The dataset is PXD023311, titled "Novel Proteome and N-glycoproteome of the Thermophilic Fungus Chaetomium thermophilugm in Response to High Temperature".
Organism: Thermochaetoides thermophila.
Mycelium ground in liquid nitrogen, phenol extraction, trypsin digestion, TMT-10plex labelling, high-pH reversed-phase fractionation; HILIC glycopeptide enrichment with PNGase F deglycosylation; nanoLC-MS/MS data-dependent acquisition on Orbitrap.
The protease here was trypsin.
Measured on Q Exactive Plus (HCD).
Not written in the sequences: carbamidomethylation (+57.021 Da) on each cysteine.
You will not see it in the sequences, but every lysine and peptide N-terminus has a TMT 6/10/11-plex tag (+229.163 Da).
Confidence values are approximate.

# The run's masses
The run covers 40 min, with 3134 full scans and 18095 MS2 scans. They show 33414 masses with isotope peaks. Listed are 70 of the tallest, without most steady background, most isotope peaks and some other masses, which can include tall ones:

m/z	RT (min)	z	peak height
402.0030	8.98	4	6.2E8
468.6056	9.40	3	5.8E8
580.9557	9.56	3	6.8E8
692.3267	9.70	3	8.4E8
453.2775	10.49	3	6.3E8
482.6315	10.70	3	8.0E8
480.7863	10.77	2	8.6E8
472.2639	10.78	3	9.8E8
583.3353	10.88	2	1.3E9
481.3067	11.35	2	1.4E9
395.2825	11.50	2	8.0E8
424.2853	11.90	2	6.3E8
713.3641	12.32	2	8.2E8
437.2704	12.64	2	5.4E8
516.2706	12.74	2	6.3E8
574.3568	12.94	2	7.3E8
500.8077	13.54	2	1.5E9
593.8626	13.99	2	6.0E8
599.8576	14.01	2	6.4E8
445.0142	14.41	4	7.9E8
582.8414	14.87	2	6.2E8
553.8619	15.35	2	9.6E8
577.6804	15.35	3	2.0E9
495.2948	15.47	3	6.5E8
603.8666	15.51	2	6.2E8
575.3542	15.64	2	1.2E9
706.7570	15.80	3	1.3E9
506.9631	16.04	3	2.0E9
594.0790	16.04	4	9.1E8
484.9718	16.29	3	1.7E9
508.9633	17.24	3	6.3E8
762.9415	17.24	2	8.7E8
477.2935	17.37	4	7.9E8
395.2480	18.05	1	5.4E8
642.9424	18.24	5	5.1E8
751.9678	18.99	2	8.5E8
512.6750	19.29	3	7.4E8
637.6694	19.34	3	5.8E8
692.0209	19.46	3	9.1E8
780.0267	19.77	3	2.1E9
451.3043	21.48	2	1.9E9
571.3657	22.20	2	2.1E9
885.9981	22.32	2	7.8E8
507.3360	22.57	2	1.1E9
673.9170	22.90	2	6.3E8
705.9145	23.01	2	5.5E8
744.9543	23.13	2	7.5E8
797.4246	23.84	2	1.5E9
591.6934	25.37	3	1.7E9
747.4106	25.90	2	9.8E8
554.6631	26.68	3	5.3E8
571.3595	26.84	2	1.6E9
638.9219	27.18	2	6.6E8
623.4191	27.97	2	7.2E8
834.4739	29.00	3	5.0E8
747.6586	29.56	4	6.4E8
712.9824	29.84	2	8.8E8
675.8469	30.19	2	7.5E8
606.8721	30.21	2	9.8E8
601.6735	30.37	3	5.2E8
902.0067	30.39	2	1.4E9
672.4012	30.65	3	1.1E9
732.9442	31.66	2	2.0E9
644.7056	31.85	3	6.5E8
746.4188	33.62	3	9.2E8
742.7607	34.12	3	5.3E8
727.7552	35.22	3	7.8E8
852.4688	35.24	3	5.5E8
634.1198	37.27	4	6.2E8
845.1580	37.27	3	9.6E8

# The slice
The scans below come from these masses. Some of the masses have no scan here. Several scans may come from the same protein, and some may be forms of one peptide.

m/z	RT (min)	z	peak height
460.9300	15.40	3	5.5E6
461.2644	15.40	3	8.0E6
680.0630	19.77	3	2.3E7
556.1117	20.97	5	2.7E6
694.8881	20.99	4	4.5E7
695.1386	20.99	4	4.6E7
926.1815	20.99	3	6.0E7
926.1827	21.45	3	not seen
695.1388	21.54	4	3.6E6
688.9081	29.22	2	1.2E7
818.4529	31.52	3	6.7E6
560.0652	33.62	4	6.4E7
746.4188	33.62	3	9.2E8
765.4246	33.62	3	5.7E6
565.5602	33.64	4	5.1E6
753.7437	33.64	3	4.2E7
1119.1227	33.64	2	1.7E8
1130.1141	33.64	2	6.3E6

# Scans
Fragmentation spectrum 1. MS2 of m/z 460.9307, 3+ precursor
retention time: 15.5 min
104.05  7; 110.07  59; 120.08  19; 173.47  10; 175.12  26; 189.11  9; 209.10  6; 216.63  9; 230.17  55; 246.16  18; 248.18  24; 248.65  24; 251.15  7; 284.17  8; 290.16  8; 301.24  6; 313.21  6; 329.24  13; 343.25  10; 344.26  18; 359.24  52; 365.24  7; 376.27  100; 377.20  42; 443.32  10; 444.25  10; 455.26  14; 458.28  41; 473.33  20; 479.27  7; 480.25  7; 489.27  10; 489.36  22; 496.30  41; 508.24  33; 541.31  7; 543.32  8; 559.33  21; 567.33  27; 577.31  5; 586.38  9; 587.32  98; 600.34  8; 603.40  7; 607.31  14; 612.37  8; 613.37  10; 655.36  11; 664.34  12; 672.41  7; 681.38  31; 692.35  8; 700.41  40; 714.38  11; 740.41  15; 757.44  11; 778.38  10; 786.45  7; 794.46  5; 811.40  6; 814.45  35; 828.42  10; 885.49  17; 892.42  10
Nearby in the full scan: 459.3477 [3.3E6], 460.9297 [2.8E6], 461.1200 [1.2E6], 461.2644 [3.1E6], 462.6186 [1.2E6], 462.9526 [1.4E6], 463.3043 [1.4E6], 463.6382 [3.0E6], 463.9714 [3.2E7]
Putative IDs:
1) VEELNAHLAR | 99%
From: DUF1754-domain-containing protein (CTHT_0061400, G0SFA9, Chaetomium thermophilum)
Fragment assignments:
104.05  7 ?; 110.07  59 immonium H; 120.08  19 ?; 173.47  10 ?; 175.12  26 y1; 189.11  9 ?; 209.10  6 int(AH); 216.63  9 ?; 230.17  55 cleaved tag; 246.16  18 y2; 248.18  24 ?; 248.65  24 y4(2+); 251.15  7 int(HL); 284.17  8 y5(2+); 290.16  8 ?; 301.24  6 a1; 313.21  6 ?; 329.24  13 b1; 343.25  10 ?; 344.26  18 ?; 359.24  52 y3; 365.24  7 ?; 376.27  100 ?; 377.20  42 ?; 443.32  10 ?; 444.25  10 ?; 455.26  14 precursor-17(3+); 458.28  41 b2; 473.33  20 ?; 479.27  7 y4-17; 480.25  7 ?; 489.27  10 ?; 489.36  22 ?; 496.30  41 y4; 508.24  33 ?; 541.31  7 ?; 543.32  8 ?; 559.33  21 a3; 567.33  27 y5; 577.31  5 ?; 586.38  9 ?; 587.32  98 b3; 600.34  8 ?; 603.40  7 ?; 607.31  14 ?; 612.37  8 ?; 613.37  10 ?; 655.36  11 ?; 664.34  12 ?; 672.41  7 a4; 681.38  31 y6; 692.35  8 ?; 700.41  40 b4; 714.38  11 ?; 740.41  15 ?; 757.44  11 ?; 778.38  10 ?; 786.45  7 a5; 794.46  5 y7; 811.40  6 ?; 814.45  35 b5; 828.42  10 ?; 885.49  17 b6; 892.42  10 ?

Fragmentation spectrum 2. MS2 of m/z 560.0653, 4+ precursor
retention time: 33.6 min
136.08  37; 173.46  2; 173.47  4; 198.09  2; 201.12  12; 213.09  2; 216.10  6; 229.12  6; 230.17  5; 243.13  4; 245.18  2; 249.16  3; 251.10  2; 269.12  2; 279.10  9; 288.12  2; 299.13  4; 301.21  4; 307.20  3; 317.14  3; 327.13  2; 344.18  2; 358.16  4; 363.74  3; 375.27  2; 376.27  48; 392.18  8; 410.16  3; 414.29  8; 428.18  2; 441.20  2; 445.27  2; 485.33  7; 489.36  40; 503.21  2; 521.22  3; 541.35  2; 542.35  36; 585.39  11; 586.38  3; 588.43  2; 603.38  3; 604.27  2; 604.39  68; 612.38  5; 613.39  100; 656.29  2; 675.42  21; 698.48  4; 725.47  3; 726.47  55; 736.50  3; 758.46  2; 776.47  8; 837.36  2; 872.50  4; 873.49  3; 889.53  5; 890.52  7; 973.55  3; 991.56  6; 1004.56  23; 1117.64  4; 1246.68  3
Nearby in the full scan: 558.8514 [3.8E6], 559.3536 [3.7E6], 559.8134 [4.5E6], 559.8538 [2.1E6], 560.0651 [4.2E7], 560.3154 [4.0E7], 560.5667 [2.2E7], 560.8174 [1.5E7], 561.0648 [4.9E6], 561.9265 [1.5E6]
Putative IDs:
1) AIAGALYDLETNTADLK | 99%
From: 40S ribosomal protein S7 (CTHT_0021240, G0S8C4, Chaetomium thermophilum)
Fragment assignments:
136.08  37 immonium Y; 173.46  2 ?; 173.47  4 ?; 198.09  2 int(TN-18); 201.12  12 int(DL-28); 213.09  2 ?; 216.10  6 int(TN); 229.12  6 int(DL); 230.17  5 cleaved tag; 243.13  4 int(LE); 245.18  2 y2(2+); 249.16  3 ?; 251.10  2 int(YD-28); 269.12  2 ?; 279.10  9 int(YD); 288.12  2 int(TAD); 299.13  4 int(TNT-18); 301.21  4 b1; 307.20  3 ?; 317.14  3 int(TNT); 327.13  2 ?; 344.18  2 int(LET); 358.16  4 int(DLE); 363.74  3 ?; 375.27  2 ?; 376.27  48 y1; 392.18  8 int(LYD); 410.16  3 ?; 414.29  8 b2; 428.18  2 ?; 441.20  2 ?; 445.27  2 ?; 485.33  7 b3; 489.36  40 y2; 503.21  2 ?; 521.22  3 int(YDLE); 541.35  2 ?; 542.35  36 b4; 585.39  11 a5; 586.38  3 ?; 588.43  2 ?; 603.38  3 ?; 604.27  2 ?; 604.39  68 y3; 612.38  5 ?; 613.39  100 b5; 656.29  2 ?; 675.42  21 y4; 698.48  4 a6; 725.47  3 ?; 726.47  55 b6; 736.50  3 ?; 758.46  2 y5-18; 776.47  8 y5; 837.36  2 ?; 872.50  4 y6-18; 873.49  3 y6-17; 889.53  5 b7; 890.52  7 y6; 973.55  3 y7-18; 991.56  6 y7; 1004.56  23 b8; 1117.64  4 b9; 1246.68  3 b10

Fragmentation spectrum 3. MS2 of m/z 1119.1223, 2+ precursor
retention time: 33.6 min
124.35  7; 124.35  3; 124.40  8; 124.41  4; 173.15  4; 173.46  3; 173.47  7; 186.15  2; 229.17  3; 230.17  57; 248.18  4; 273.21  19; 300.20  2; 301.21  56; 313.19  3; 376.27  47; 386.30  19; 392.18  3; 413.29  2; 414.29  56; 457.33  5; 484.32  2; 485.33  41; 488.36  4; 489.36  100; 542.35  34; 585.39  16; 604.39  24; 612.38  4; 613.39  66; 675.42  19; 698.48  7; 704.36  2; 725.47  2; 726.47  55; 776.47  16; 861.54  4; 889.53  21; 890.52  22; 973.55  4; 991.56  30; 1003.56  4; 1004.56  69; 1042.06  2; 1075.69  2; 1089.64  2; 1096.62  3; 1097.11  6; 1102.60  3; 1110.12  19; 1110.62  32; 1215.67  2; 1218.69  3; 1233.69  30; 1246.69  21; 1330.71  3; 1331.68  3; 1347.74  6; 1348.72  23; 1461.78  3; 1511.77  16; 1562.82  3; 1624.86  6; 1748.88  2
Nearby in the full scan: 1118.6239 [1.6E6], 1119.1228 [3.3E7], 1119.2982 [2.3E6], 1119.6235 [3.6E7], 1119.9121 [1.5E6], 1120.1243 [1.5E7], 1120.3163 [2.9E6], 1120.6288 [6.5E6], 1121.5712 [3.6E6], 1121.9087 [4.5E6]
The same neutral mass as scan 2, in a different charge state and at about the same time. The peaks in common include that scan's b10, y1, y2, y3, y4, y5, y6 and y7.
Putative IDs:
1) AIAGALYDLETNTADLK | 99%
From: 40S ribosomal protein S7 (CTHT_0021240, G0S8C4, Chaetomium thermophilum)
Fragment assignments:
124.35  7 ?; 124.35  3 ?; 124.40  8 ?; 124.41  4 ?; 173.15  4 ?; 173.46  3 ?; 173.47  7 ?; 186.15  2 ?; 229.17  3 ?; 230.17  57 cleaved tag; 248.18  4 ?; 273.21  19 a1; 300.20  2 ?; 301.21  56 b1; 313.19  3 int(IAGA); 376.27  47 y1; 386.30  19 a2; 392.18  3 int(LYD); 413.29  2 ?; 414.29  56 b2; 457.33  5 a3; 484.32  2 ?; 485.33  41 b3; 488.36  4 ?; 489.36  100 y2; 542.35  34 b4; 585.39  16 a5; 604.39  24 y3; 612.38  4 ?; 613.39  66 b5; 675.42  19 y4; 698.48  7 a6; 704.36  2 ?; 725.47  2 ?; 726.47  55 b6; 776.47  16 y5; 861.54  4 a7; 889.53  21 b7; 890.52  22 y6; 973.55  4 y7-18; 991.56  30 y7; 1003.56  4 ?; 1004.56  69 b8; 1042.06  2 ?; 1075.69  2 ?; 1089.64  2 ?; 1096.62  3 ?; 1097.11  6 ?; 1102.60  3 y8-18; 1110.12  19 precursor-18(2+); 1110.62  32 precursor-17(2+); 1215.67  2 y9-18; 1218.69  3 a10; 1233.69  30 y9; 1246.69  21 b10; 1330.71  3 y10-18; 1331.68  3 y10-17; 1347.74  6 b11; 1348.72  23 y10; 1461.78  3 b12; 1511.77  16 y11; 1562.82  3 b13; 1624.86  6 y12; 1748.88  2 b15

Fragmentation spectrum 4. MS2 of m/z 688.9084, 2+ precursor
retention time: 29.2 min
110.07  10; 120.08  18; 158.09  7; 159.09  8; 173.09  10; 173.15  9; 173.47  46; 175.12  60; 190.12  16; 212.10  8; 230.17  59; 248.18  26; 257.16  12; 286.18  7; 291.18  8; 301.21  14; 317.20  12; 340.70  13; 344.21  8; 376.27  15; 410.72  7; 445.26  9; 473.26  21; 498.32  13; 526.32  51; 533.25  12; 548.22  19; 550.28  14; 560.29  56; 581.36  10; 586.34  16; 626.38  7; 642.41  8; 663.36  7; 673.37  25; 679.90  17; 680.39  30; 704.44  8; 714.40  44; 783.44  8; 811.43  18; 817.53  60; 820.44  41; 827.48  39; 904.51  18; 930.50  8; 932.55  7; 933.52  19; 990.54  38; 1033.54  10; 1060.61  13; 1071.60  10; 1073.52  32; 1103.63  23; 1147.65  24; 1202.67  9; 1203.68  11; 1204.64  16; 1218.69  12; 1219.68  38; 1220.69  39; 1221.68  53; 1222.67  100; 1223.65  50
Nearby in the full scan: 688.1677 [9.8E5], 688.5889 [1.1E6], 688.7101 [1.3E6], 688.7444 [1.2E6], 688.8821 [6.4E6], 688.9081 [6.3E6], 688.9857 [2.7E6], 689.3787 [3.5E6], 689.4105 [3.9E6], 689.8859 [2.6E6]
Putative IDs:
1) SQDIFIGLVR | 99%
From: non-specific serine/threonine protein kinase (CTHT_0035130, G0S6P6, Chaetomium thermophilum)
Fragment assignments:
110.07  10 ?; 120.08  18 immonium F; 158.09  7 y1-17; 159.09  8 ?; 173.09  10 ?; 173.15  9 ?; 173.47  46 ?; 175.12  60 y1; 190.12  16 ?; 212.10  8 ?; 230.17  59 cleaved tag; 248.18  26 ?; 257.16  12 y2-17; 286.18  7 ?; 291.18  8 ?; 301.21  14 ?; 317.20  12 b1; 340.70  13 ?; 344.21  8 y6-17(2+); 376.27  15 ?; 410.72  7 ?; 445.26  9 b2; 473.26  21 ?; 498.32  13 ?; 526.32  51 ?; 533.25  12 ?; 548.22  19 ?; 550.28  14 ?; 560.29  56 b3; 581.36  10 ?; 586.34  16 ?; 626.38  7 ?; 642.41  8 ?; 663.36  7 ?; 673.37  25 b4; 679.90  17 precursor-18(2+); 680.39  30 precursor-17(2+); 704.44  8 y6; 714.40  44 ?; 783.44  8 ?; 811.43  18 ?; 817.53  60 y7; 820.44  41 b5; 827.48  39 ?; 904.51  18 ?; 930.50  8 ?; 932.55  7 y8; 933.52  19 b6; 990.54  38 b7; 1033.54  10 ?; 1060.61  13 y9; 1071.60  10 ?; 1073.52  32 ?; 1103.63  23 b8; 1147.65  24 ?; 1202.67  9 ?; 1203.68  11 ?; 1204.64  16 ?; 1218.69  12 ?; 1219.68  38 ?; 1220.69  39 ?; 1221.68  53 ?; 1222.67  100 ?; 1223.65  50 ?
Apparently also in the isolation window: NEIQLPFMR, charge 2, m/z 688.88; its peaks: 473.26 is b2, 550.28 is y4, 586.34 is b3, 663.36 is y5, 714.40 is b4, 827.48 is b5, 904.51 is y7, 1071.60 is b7

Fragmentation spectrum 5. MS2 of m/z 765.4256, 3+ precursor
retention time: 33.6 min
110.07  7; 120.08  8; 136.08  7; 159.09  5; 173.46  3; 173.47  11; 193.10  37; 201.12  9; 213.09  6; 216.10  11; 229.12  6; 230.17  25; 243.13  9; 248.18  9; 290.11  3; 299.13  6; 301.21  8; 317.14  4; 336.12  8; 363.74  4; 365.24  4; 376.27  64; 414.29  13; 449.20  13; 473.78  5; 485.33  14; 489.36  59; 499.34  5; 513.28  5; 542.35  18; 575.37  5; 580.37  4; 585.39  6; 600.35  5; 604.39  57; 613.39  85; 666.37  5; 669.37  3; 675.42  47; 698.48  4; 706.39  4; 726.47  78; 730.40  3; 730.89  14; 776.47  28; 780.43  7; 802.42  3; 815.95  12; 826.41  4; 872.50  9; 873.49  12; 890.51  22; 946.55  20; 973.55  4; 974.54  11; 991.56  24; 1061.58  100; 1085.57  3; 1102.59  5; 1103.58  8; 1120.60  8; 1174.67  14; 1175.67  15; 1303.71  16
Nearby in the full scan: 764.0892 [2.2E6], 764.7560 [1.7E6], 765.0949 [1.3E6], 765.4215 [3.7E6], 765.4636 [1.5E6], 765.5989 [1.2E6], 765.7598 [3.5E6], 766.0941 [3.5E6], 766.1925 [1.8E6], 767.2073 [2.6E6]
Putative IDs: unknown

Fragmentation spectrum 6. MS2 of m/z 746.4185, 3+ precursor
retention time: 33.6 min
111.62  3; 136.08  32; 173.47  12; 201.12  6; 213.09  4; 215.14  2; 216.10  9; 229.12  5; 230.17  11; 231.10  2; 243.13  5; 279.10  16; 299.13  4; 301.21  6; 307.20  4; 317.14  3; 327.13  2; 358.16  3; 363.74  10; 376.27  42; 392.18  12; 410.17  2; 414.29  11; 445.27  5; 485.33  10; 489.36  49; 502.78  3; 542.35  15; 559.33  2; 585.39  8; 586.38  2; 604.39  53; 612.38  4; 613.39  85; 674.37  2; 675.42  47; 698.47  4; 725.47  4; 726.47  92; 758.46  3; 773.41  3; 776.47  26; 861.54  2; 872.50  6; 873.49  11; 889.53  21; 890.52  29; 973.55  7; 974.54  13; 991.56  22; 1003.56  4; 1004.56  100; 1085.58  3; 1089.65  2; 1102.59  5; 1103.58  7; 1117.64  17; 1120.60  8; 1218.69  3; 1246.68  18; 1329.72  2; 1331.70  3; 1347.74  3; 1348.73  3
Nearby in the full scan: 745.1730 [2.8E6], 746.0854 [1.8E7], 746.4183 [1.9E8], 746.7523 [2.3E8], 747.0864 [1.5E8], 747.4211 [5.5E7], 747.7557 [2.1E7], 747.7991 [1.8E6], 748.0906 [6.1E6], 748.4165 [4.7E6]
Same neutral mass as scan 2, at another charge and at about the same time. Shared peaks include that scan's b10, y1, y2, y3, y4, y5, y6 and y7.
Putative IDs:
1) AIAGALYDLETNTADLK | 99%
From: 40S ribosomal protein S7 (CTHT_0021240, G0S8C4, Chaetomium thermophilum)
Fragment assignments:
111.62  3 ?; 136.08  32 immonium Y; 173.47  12 ?; 201.12  6 int(DL-28); 213.09  4 int(ET-18); 215.14  2 int(LE-28); 216.10  9 int(TN); 229.12  5 int(DL); 230.17  11 cleaved tag; 231.10  2 int(ET); 243.13  5 int(LE); 279.10  16 int(YD); 299.13  4 int(TNT-18); 301.21  6 b1; 307.20  4 ?; 317.14  3 int(TNT); 327.13  2 ?; 358.16  3 int(DLE); 363.74  10 ?; 376.27  42 y1; 392.18  12 int(LYD); 410.17  2 ?; 414.29  11 b2; 445.27  5 ?; 485.33  10 b3; 489.36  49 y2; 502.78  3 ?; 542.35  15 b4; 559.33  2 ?; 585.39  8 a5; 586.38  2 ?; 604.39  53 y3; 612.38  4 ?; 613.39  85 b5; 674.37  2 ?; 675.42  47 y4; 698.47  4 a6; 725.47  4 ?; 726.47  92 b6; 758.46  3 y5-18; 773.41  3 ?; 776.47  26 y5; 861.54  2 a7; 872.50  6 y6-18; 873.49  11 y6-17; 889.53  21 b7; 890.52  29 y6; 973.55  7 y7-18; 974.54  13 y7-17; 991.56  22 y7; 1003.56  4 ?; 1004.56  100 b8; 1085.58  3 ?; 1089.65  2 a9; 1102.59  5 y8-18; 1103.58  7 y8-17; 1117.64  17 b9; 1120.60  8 y8; 1218.69  3 a10; 1246.68  18 b10; 1329.72  2 b11-18; 1331.70  3 ?; 1347.74  3 b11; 1348.73  3 b11 M+1

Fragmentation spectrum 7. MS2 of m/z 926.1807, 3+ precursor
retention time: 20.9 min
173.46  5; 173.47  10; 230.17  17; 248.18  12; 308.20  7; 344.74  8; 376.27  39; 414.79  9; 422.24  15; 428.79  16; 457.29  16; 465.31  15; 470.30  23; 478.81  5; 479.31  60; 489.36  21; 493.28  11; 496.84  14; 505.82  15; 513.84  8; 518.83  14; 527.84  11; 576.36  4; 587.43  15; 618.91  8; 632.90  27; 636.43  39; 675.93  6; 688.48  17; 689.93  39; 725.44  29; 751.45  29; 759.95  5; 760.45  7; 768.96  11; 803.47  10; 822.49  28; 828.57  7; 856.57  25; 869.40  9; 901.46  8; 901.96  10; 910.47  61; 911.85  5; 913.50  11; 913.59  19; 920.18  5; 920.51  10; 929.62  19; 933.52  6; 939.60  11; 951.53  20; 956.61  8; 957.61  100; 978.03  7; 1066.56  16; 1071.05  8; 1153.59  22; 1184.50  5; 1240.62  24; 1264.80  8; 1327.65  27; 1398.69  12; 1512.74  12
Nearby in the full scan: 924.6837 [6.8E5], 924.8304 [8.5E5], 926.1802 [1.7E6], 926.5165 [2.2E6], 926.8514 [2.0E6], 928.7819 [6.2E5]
Putative IDs:
1) KTPATPPINASSSDEADFIK | 99%
From: ATP synthase subunit K, mitochondrial (CTHT_0036790, G0S7L8, Chaetomium thermophilum)
Fragment assignments:
173.46  5 ?; 173.47  10 ?; 230.17  17 cleaved tag; 248.18  12 ?; 308.20  7 int(PPI); 344.74  8 b2(2+); 376.27  39 y1; 414.79  9 ?; 422.24  15 int(PPIN); 428.79  16 b4(2+); 457.29  16 ?; 465.31  15 ?; 470.30  23 b5-18(2+); 478.81  5 ?; 479.31  60 b5(2+); 489.36  21 y2; 493.28  11 int(PPINA); 496.84  14 ?; 505.82  15 ?; 513.84  8 ?; 518.83  14 b6-18(2+); 527.84  11 b6(2+); 576.36  4 b7(2+); 587.43  15 b1; 618.91  8 ?; 632.90  27 b8(2+); 636.43  39 y3; 675.93  6 ?; 688.48  17 b2; 689.93  39 b9(2+); 725.44  29 b10(2+); 751.45  29 y4; 759.95  5 b11-18(2+); 760.45  7 b11-17(2+); 768.96  11 b11(2+); 803.47  10 b12-18(2+); 822.49  28 y5; 828.57  7 a4; 856.57  25 b4; 869.40  9 ?; 901.46  8 y15-18(2+); 901.96  10 y15-17(2+); 910.47  61 y15(2+); 911.85  5 ?; 913.50  11 b14(2+); 913.59  19 ?; 920.18  5 precursor-18(3+); 920.51  10 precursor-17(3+); 929.62  19 a5; 933.52  6 y6-18; 939.60  11 b5-18; 951.53  20 y6; 956.61  8 ?; 957.61  100 b5; 978.03  7 b15(2+); 1066.56  16 y7; 1071.05  8 b17(2+); 1153.59  22 y8; 1184.50  5 ?; 1240.62  24 y9; 1264.80  8 b8; 1327.65  27 y10; 1398.69  12 y11; 1512.74  12 y12

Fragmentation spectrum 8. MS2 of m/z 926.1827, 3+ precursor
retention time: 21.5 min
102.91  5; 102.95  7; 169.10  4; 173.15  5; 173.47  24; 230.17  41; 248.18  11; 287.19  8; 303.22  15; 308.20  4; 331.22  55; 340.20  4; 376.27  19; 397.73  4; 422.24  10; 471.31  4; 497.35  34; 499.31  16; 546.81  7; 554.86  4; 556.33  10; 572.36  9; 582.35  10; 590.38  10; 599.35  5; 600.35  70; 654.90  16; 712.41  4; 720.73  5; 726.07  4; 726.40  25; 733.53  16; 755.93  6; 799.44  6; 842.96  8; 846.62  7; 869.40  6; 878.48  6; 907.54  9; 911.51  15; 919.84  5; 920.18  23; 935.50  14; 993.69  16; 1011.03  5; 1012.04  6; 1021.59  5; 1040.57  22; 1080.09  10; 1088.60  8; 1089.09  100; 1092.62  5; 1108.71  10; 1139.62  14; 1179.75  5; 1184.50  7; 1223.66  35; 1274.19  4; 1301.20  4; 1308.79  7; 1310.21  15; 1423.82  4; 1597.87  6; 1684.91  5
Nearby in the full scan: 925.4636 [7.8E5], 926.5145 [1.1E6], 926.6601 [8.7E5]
Putative IDs:
1) TPATPPINASSSDEADFIKK | 99%
From: ATP synthase subunit K, mitochondrial (CTHT_0036790, G0S7L8, Chaetomium thermophilum)
Fragment assignments:
102.91  5 ?; 102.95  7 ?; 169.10  4 int(PA); 173.15  5 ?; 173.47  24 ?; 230.17  41 cleaved tag; 248.18  11 ?; 287.19  8 ?; 303.22  15 a1; 308.20  4 int(PPI); 331.22  55 b1; 340.20  4 ?; 376.27  19 y1; 397.73  4 ?; 422.24  10 int(PPIN); 471.31  4 a3; 497.35  34 y4(2+); 499.31  16 b3; 546.81  7 ?; 554.86  4 y5(2+); 556.33  10 ?; 572.36  9 a4; 582.35  10 b4-18; 590.38  10 y6(2+); 599.35  5 ?; 600.35  70 b4; 654.90  16 y7(2+); 712.41  4 y8(2+); 720.73  5 ?; 726.07  4 ?; 726.40  25 ?; 733.53  16 y2; 755.93  6 y9(2+); 799.44  6 y10(2+); 842.96  8 y11(2+); 846.62  7 y3; 869.40  6 ?; 878.48  6 y12(2+); 907.54  9 b7; 911.51  15 ?; 919.84  5 ?; 920.18  23 precursor-18(3+); 935.50  14 y13(2+); 993.69  16 y4; 1011.03  5 ?; 1012.04  6 ?; 1021.59  5 b8; 1040.57  22 y15(2+); 1080.09  10 y16-18(2+); 1088.60  8 ?; 1089.09  100 y16(2+); 1092.62  5 b9; 1108.71  10 y5; 1139.62  14 y17(2+); 1179.75  5 y6; 1184.50  7 ?; 1223.66  35 y19(2+); 1274.19  4 ?; 1301.20  4 ?; 1308.79  7 y7; 1310.21  15 ?; 1423.82  4 y8; 1597.87  6 y10; 1684.91  5 y11

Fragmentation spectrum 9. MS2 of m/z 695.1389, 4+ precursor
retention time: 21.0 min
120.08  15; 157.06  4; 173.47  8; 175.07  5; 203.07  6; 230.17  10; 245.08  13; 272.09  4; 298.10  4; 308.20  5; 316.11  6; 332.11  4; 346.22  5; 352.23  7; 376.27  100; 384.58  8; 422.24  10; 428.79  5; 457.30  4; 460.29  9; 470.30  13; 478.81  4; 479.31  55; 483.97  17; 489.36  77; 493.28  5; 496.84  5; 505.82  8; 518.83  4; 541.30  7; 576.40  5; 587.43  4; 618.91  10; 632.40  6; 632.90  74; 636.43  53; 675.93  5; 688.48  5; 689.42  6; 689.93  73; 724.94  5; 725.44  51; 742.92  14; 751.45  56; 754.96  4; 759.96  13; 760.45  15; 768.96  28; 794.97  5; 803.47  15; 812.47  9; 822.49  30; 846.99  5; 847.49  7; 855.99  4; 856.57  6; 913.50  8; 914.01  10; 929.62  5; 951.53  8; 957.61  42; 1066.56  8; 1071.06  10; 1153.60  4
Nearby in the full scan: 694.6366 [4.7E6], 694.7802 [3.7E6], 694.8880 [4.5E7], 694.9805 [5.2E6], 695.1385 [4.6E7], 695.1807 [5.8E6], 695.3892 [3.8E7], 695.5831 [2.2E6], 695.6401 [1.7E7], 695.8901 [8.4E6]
Putative IDs:
1) KTPATPPINASSSDEADFIK picked at isotope +1 | 99%
From: ATP synthase subunit K, mitochondrial (CTHT_0036790, G0S7L8, Chaetomium thermophilum)
Fragment assignments:
120.08  15 immonium F; 157.06  4 int(SS-18); 173.47  8 ?; 175.07  5 int(SS); 203.07  6 int(SD); 230.17  10 cleaved tag; 245.08  13 int(DE); 272.09  4 ?; 298.10  4 int(DEA-18); 308.20  5 int(PPI); 316.11  6 int(DEA); 332.11  4 int(SDE); 346.22  5 ?; 352.23  7 ?; 376.27  100 y1; 384.58  8 ?; 422.24  10 int(PPIN); 428.79  5 b4(2+); 457.30  4 ?; 460.29  9 ?; 470.30  13 b5-18(2+); 478.81  4 ?; 479.31  55 b5(2+); 483.97  17 ?; 489.36  77 y2; 493.28  5 int(PPINA); 496.84  5 ?; 505.82  8 ?; 518.83  4 b6-18(2+); 541.30  7 ?; 576.40  5 ?; 587.43  4 b1; 618.91  10 ?; 632.40  6 ?; 632.90  74 b8(2+); 636.43  53 y3; 675.93  5 ?; 688.48  5 b2; 689.42  6 ?; 689.93  73 b9(2+); 724.94  5 ?; 725.44  51 b10(2+); 742.92  14 ?; 751.45  56 y4; 754.96  4 ?; 759.96  13 b11-18(2+); 760.45  15 b11-17(2+); 768.96  28 b11(2+); 794.97  5 ?; 803.47  15 b12-18(2+); 812.47  9 b12(2+); 822.49  30 y5; 846.99  5 b13-18(2+); 847.49  7 b13-18(2+) M+1; 855.99  4 b13(2+); 856.57  6 b4; 913.50  8 b14(2+); 914.01  10 b14(2+) M+1; 929.62  5 a5; 951.53  8 y6; 957.61  42 b5; 1066.56  8 y7; 1071.06  10 b17(2+); 1153.60  4 y8

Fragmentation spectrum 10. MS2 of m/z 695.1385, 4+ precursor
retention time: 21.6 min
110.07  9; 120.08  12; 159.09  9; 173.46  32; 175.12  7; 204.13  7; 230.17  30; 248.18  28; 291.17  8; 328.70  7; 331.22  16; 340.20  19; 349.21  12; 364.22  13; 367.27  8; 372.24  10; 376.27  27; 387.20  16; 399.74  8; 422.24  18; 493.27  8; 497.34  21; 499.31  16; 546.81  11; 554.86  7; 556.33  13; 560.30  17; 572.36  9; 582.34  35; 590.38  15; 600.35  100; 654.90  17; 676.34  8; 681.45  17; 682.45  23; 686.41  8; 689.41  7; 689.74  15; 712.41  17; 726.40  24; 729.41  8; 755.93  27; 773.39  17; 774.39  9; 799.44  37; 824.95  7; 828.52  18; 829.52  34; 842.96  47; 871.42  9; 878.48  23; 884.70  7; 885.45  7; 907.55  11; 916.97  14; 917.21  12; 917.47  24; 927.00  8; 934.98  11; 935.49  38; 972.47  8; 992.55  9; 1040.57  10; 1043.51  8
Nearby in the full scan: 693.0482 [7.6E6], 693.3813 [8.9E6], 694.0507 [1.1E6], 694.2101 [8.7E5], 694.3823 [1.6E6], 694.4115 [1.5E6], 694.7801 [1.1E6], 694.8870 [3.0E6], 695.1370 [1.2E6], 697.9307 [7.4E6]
Putative IDs:
1) TPATPPINASSSDEADFIKK picked at isotope +1 | 99%
From: ATP synthase subunit K, mitochondrial (CTHT_0036790, G0S7L8, Chaetomium thermophilum)
Fragment assignments:
110.07  9 ?; 120.08  12 immonium F; 159.09  9 ?; 173.46  32 ?; 175.12  7 ?; 204.13  7 ?; 230.17  30 cleaved tag; 248.18  28 ?; 291.17  8 ?; 328.70  7 ?; 331.22  16 b1; 340.20  19 ?; 349.21  12 ?; 364.22  13 ?; 367.27  8 y2(2+); 372.24  10 ?; 376.27  27 y1; 387.20  16 ?; 399.74  8 ?; 422.24  18 int(PPIN); 493.27  8 int(PPINA); 497.34  21 y4(2+); 499.31  16 b3; 546.81  11 ?; 554.86  7 y5(2+); 556.33  13 ?; 560.30  17 ?; 572.36  9 a4; 582.34  35 b4-18; 590.38  15 y6(2+); 600.35  100 b4; 654.90  17 y7(2+); 676.34  8 ?; 681.45  17 ?; 682.45  23 ?; 686.41  8 ?; 689.41  7 ?; 689.74  15 ?; 712.41  17 y8(2+); 726.40  24 y16(3+); 729.41  8 ?; 755.93  27 y9(2+); 773.39  17 ?; 774.39  9 ?; 799.44  37 y10(2+); 824.95  7 ?; 828.52  18 ?; 829.52  34 ?; 842.96  47 y11(2+); 871.42  9 ?; 878.48  23 y12(2+); 884.70  7 ?; 885.45  7 ?; 907.55  11 b7; 916.97  14 ?; 917.21  12 ?; 917.47  24 ?; 927.00  8 y13-17(2+); 934.98  11 ?; 935.49  38 y13(2+); 972.47  8 ?; 992.55  9 ?; 1040.57  10 y15(2+); 1043.51  8 ?

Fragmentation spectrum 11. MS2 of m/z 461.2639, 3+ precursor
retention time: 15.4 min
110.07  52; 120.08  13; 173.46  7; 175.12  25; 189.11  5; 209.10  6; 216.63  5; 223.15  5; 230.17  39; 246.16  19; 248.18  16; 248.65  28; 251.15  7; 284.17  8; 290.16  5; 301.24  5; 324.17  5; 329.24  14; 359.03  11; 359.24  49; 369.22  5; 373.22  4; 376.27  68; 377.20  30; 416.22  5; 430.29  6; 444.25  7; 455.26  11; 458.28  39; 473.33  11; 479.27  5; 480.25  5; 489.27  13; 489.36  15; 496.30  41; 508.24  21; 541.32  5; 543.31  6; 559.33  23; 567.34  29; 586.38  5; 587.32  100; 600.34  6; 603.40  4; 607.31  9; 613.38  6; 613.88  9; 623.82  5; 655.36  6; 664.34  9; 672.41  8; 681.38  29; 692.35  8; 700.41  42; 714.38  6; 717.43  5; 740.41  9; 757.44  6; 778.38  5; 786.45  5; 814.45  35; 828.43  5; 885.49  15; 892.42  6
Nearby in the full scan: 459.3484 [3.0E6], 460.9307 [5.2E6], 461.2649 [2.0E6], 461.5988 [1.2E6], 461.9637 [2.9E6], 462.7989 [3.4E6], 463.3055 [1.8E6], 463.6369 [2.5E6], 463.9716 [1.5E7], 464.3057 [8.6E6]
Putative IDs:
1) VEELNAHLAR picked at isotope +1 | 99%
From: DUF1754-domain-containing protein (CTHT_0061400, G0SFA9, Chaetomium thermophilum)
Fragment assignments:
110.07  52 immonium H; 120.08  13 ?; 173.46  7 ?; 175.12  25 y1; 189.11  5 ?; 209.10  6 int(AH); 216.63  5 ?; 223.15  5 int(HL-28); 230.17  39 cleaved tag; 246.16  19 y2; 248.18  16 ?; 248.65  28 y4(2+); 251.15  7 int(HL); 284.17  8 y5(2+); 290.16  5 ?; 301.24  5 a1; 324.17  5 ?; 329.24  14 b1; 359.03  11 ?; 359.24  49 y3; 369.22  5 ?; 373.22  4 ?; 376.27  68 ?; 377.20  30 ?; 416.22  5 ?; 430.29  6 a2; 444.25  7 ?; 455.26  11 precursor-17(3+); 458.28  39 b2; 473.33  11 ?; 479.27  5 y4-17; 480.25  5 ?; 489.27  13 ?; 489.36  15 ?; 496.30  41 y4; 508.24  21 ?; 541.32  5 ?; 543.31  6 ?; 559.33  23 a3; 567.34  29 y5; 586.38  5 ?; 587.32  100 b3; 600.34  6 ?; 603.40  4 ?; 607.31  9 ?; 613.38  6 ?; 613.88  9 ?; 623.82  5 ?; 655.36  6 ?; 664.34  9 ?; 672.41  8 a4; 681.38  29 y6; 692.35  8 ?; 700.41  42 b4; 714.38  6 ?; 717.43  5 ?; 740.41  9 ?; 757.44  6 ?; 778.38  5 ?; 786.45  5 a5; 814.45  35 b5; 828.43  5 ?; 885.49  15 b6; 892.42  6 ?

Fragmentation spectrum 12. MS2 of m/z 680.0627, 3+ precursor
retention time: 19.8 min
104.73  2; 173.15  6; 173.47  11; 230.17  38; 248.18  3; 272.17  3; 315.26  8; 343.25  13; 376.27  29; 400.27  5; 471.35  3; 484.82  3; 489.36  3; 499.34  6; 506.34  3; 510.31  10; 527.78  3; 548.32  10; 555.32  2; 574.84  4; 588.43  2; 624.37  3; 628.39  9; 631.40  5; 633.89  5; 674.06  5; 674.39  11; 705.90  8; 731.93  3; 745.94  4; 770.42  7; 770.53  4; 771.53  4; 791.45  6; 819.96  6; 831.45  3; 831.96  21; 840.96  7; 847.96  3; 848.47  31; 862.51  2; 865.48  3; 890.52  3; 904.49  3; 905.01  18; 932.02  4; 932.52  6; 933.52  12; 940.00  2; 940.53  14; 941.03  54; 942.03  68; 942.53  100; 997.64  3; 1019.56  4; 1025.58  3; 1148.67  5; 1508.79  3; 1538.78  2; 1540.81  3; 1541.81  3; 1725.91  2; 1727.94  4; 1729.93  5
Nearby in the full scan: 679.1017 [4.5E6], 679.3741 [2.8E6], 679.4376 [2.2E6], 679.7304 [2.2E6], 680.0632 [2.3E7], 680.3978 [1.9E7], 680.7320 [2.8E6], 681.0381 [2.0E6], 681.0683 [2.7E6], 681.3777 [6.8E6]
Putative IDs:
1) IGVEYVENKGDK | 99%
From: non-specific serine/threonine protein kinase (CTHT_0035130, G0S6P6, Chaetomium thermophilum)
Fragment assignments:
104.73  2 ?; 173.15  6 ?; 173.47  11 ?; 230.17  38 cleaved tag; 248.18  3 ?; 272.17  3 ?; 315.26  8 a1; 343.25  13 b1; 376.27  29 y1; 400.27  5 b2; 471.35  3 a3; 484.82  3 ?; 489.36  3 ?; 499.34  6 b3; 506.34  3 ?; 510.31  10 y5(2+); 527.78  3 ?; 548.32  10 y3; 555.32  2 ?; 574.84  4 y6(2+); 588.43  2 ?; 624.37  3 y7(2+); 628.39  9 b4; 631.40  5 ?; 633.89  5 ?; 674.06  5 precursor-18(3+); 674.39  11 precursor-17(3+); 705.90  8 y8(2+); 731.93  3 ?; 745.94  4 b9(2+); 770.42  7 y9(2+); 770.53  4 ?; 771.53  4 ?; 791.45  6 b5; 819.96  6 y10(2+); 831.45  3 ?; 831.96  21 b11(2+); 840.96  7 ?; 847.96  3 ?; 848.47  31 y11(2+); 862.51  2 ?; 865.48  3 ?; 890.52  3 b6; 904.49  3 ?; 905.01  18 ?; 932.02  4 ?; 932.52  6 ?; 933.52  12 ?; 940.00  2 ?; 940.53  14 ?; 941.03  54 ?; 942.03  68 ?; 942.53  100 ?; 997.64  3 ?; 1019.56  4 b7; 1025.58  3 ?; 1148.67  5 y6; 1508.79  3 ?; 1538.78  2 ?; 1540.81  3 ?; 1541.81  3 ?; 1725.91  2 ?; 1727.94  4 ?; 1729.93  5 ?

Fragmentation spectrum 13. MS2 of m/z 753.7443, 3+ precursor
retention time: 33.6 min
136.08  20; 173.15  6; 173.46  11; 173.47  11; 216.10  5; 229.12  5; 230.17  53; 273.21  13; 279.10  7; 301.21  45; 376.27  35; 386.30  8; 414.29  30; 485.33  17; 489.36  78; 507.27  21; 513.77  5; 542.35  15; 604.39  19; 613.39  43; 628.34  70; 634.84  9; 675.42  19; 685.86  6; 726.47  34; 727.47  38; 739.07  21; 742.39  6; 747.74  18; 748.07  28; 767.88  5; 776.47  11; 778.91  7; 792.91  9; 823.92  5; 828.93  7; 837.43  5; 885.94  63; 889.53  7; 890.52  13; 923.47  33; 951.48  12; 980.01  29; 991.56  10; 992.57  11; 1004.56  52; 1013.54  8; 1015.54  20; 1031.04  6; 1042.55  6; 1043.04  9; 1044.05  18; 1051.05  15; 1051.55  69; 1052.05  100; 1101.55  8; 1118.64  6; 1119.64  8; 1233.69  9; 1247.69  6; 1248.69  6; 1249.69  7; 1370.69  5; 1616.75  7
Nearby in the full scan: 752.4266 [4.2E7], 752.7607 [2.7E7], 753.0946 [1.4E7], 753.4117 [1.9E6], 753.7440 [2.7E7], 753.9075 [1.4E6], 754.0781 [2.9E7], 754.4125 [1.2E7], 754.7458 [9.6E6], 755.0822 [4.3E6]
Compared with scan 6, this peptide measures about 21.98 Da heavier. Shared peaks include scan 6's b7, b8, y1, y2, y3, y4, y5 and y7.
Putative IDs:
1) AIAGALYDLETNTADLK with a sodium ion in place of a proton (+21.982 Da); the site is not settled | 90%
From: 40S ribosomal protein S7 (CTHT_0021240, G0S8C4, Chaetomium thermophilum)
Fragment assignments:
136.08  20 immonium Y; 173.15  6 ?; 173.46  11 ?; 173.47  11 ?; 216.10  5 int(TN); 229.12  5 int(DL); 230.17  53 cleaved tag; 273.21  13 a1; 279.10  7 int(YD); 301.21  45 b1; 376.27  35 y1; 386.30  8 a2; 414.29  30 b2; 485.33  17 b3; 489.36  78 y2; 507.27  21 ?; 513.77  5 ?; 542.35  15 b4; 604.39  19 y3; 613.39  43 b5; 628.34  70 y9(2+); 634.84  9 ?; 675.42  19 y4; 685.86  6 ?; 726.47  34 b6; 727.47  38 ?; 739.07  21 ?; 742.39  6 ?; 747.74  18 precursor-18(3+); 748.07  28 precursor-17(3+); 767.88  5 ?; 776.47  11 y5; 778.91  7 ?; 792.91  9 ?; 823.92  5 y12(2+); 828.93  7 ?; 837.43  5 ?; 885.94  63 ?; 889.53  7 b7; 890.52  13 ?; 923.47  33 y15(2+); 951.48  12 ?; 980.01  29 y16(2+); 991.56  10 y7; 992.57  11 y7 M+1; 1004.56  52 b8; 1013.54  8 ?; 1015.54  20 ?; 1031.04  6 ?; 1042.55  6 ?; 1043.04  9 ?; 1044.05  18 ?; 1051.05  15 ?; 1051.55  69 ?; 1052.05  100 ?; 1101.55  8 ?; 1118.64  6 ?; 1119.64  8 ?; 1233.69  9 ?; 1247.69  6 ?; 1248.69  6 ?; 1249.69  7 ?; 1370.69  5 y10; 1616.75  7 ?

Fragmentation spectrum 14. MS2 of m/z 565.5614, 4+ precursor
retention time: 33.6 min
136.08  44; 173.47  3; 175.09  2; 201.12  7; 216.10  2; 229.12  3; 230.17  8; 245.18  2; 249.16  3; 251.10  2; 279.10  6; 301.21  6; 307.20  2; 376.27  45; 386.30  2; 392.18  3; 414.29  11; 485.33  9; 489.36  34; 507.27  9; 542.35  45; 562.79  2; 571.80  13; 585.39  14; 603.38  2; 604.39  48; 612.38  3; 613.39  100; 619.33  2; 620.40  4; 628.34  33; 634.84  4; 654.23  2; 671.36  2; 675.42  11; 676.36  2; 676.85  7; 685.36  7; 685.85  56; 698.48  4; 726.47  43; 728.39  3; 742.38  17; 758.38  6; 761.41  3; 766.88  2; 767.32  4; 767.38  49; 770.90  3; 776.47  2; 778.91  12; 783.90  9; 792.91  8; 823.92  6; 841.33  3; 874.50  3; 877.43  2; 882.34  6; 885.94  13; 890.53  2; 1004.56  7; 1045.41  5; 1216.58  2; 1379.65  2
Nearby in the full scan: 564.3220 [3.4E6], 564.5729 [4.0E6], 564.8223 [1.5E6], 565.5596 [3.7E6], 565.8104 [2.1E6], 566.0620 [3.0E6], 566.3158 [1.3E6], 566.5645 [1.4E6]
Same neutral mass as scan 13, at another charge and at about the same time. Shared peaks include scan 13's b8, y1, y2, y3, y4, y5, y9(2+) and y12(2+).
Putative IDs:
1) AIAGALYDLETNTADLK, carrying a sodium ion in place of a proton (+21.982 Da) at an undetermined site | 90%
From: 40S ribosomal protein S7 (CTHT_0021240, G0S8C4, Chaetomium thermophilum)
Fragment assignments:
136.08  44 immonium Y; 173.47  3 ?; 175.09  2 ?; 201.12  7 int(DL-28); 216.10  2 int(TN); 229.12  3 int(DL); 230.17  8 cleaved tag; 245.18  2 y2(2+); 249.16  3 ?; 251.10  2 int(YD-28); 279.10  6 int(YD); 301.21  6 b1; 307.20  2 ?; 376.27  45 y1; 386.30  2 a2; 392.18  3 int(LYD); 414.29  11 b2; 485.33  9 b3; 489.36  34 y2; 507.27  9 ?; 542.35  45 b4; 562.79  2 y8-18(2+); 571.80  13 y8(2+); 585.39  14 a5; 603.38  2 ?; 604.39  48 y3; 612.38  3 ?; 613.39  100 b5; 619.33  2 y9-18(2+); 620.40  4 ?; 628.34  33 y9(2+); 634.84  4 ?; 654.23  2 ?; 671.36  2 ?; 675.42  11 y4; 676.36  2 ?; 676.85  7 y10-18(2+); 685.36  7 ?; 685.85  56 y10(2+); 698.48  4 a6; 726.47  43 b6; 728.39  3 ?; 742.38  17 ?; 758.38  6 y11-18(2+); 761.41  3 ?; 766.88  2 ?; 767.32  4 ?; 767.38  49 y11(2+); 770.90  3 ?; 776.47  2 y5; 778.91  12 ?; 783.90  9 ?; 792.91  8 ?; 823.92  6 y12(2+); 841.33  3 ?; 874.50  3 ?; 877.43  2 ?; 882.34  6 ?; 885.94  13 ?; 890.53  2 ?; 1004.56  7 b8; 1045.41  5 ?; 1216.58  2 ?; 1379.65  2 ?

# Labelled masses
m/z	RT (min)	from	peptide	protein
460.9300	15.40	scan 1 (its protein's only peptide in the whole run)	VEELNAHLAR	DUF1754-domain-containing protein (G0SFA9) (rests on one peptide)
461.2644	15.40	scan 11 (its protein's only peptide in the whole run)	VEELNAHLAR picked at isotope +1	DUF1754-domain-containing protein (G0SFA9) (rests on one peptide)
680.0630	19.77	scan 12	IGVEYVENKGDK	non-specific serine/threonine protein kinase (G0S6P6)
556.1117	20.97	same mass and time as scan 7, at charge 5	KTPATPPINASSSDEADFIK	ATP synthase subunit K, mitochondrial (G0S7L8)
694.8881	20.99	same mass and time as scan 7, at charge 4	KTPATPPINASSSDEADFIK	ATP synthase subunit K, mitochondrial (G0S7L8)
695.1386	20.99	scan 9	KTPATPPINASSSDEADFIK picked at isotope +1	ATP synthase subunit K, mitochondrial (G0S7L8)
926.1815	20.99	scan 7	KTPATPPINASSSDEADFIK	ATP synthase subunit K, mitochondrial (G0S7L8)
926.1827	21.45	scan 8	TPATPPINASSSDEADFIKK	ATP synthase subunit K, mitochondrial (G0S7L8)
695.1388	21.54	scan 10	TPATPPINASSSDEADFIKK picked at isotope +1	ATP synthase subunit K, mitochondrial (G0S7L8)
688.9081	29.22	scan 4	SQDIFIGLVR	non-specific serine/threonine protein kinase (G0S6P6)
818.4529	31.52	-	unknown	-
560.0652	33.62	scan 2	AIAGALYDLETNTADLK	40S ribosomal protein S7 (G0S8C4)
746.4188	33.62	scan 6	AIAGALYDLETNTADLK	40S ribosomal protein S7 (G0S8C4)
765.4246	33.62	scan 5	unknown	-
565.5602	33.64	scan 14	AIAGALYDLETNTADLK plus a sodium ion in place of a proton (+21.982 Da), site not determined	40S ribosomal protein S7 (G0S8C4)
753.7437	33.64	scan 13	AIAGALYDLETNTADLK and a sodium ion in place of a proton (+21.982 Da), position not fixed by the fragments	40S ribosomal protein S7 (G0S8C4)
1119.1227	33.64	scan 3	AIAGALYDLETNTADLK	40S ribosomal protein S7 (G0S8C4)
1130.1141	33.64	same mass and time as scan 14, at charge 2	AIAGALYDLETNTADLK plus a sodium ion in place of a proton (+21.982 Da), site not determined	40S ribosomal protein S7 (G0S8C4)

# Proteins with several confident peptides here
- Scans 4 and 12: 2 peptides of non-specific serine/threonine protein kinase (CTHT_0035130, G0S6P6, Chaetomium thermophilum). These scans cover residues 211-220 and 275-286 of its 637 residues.
- Scans 7, 8, 9 and 10: 2 peptides of ATP synthase subunit K, mitochondrial (CTHT_0036790, G0S7L8, Chaetomium thermophilum). These scans cover residues 38-58 of its 74 residues.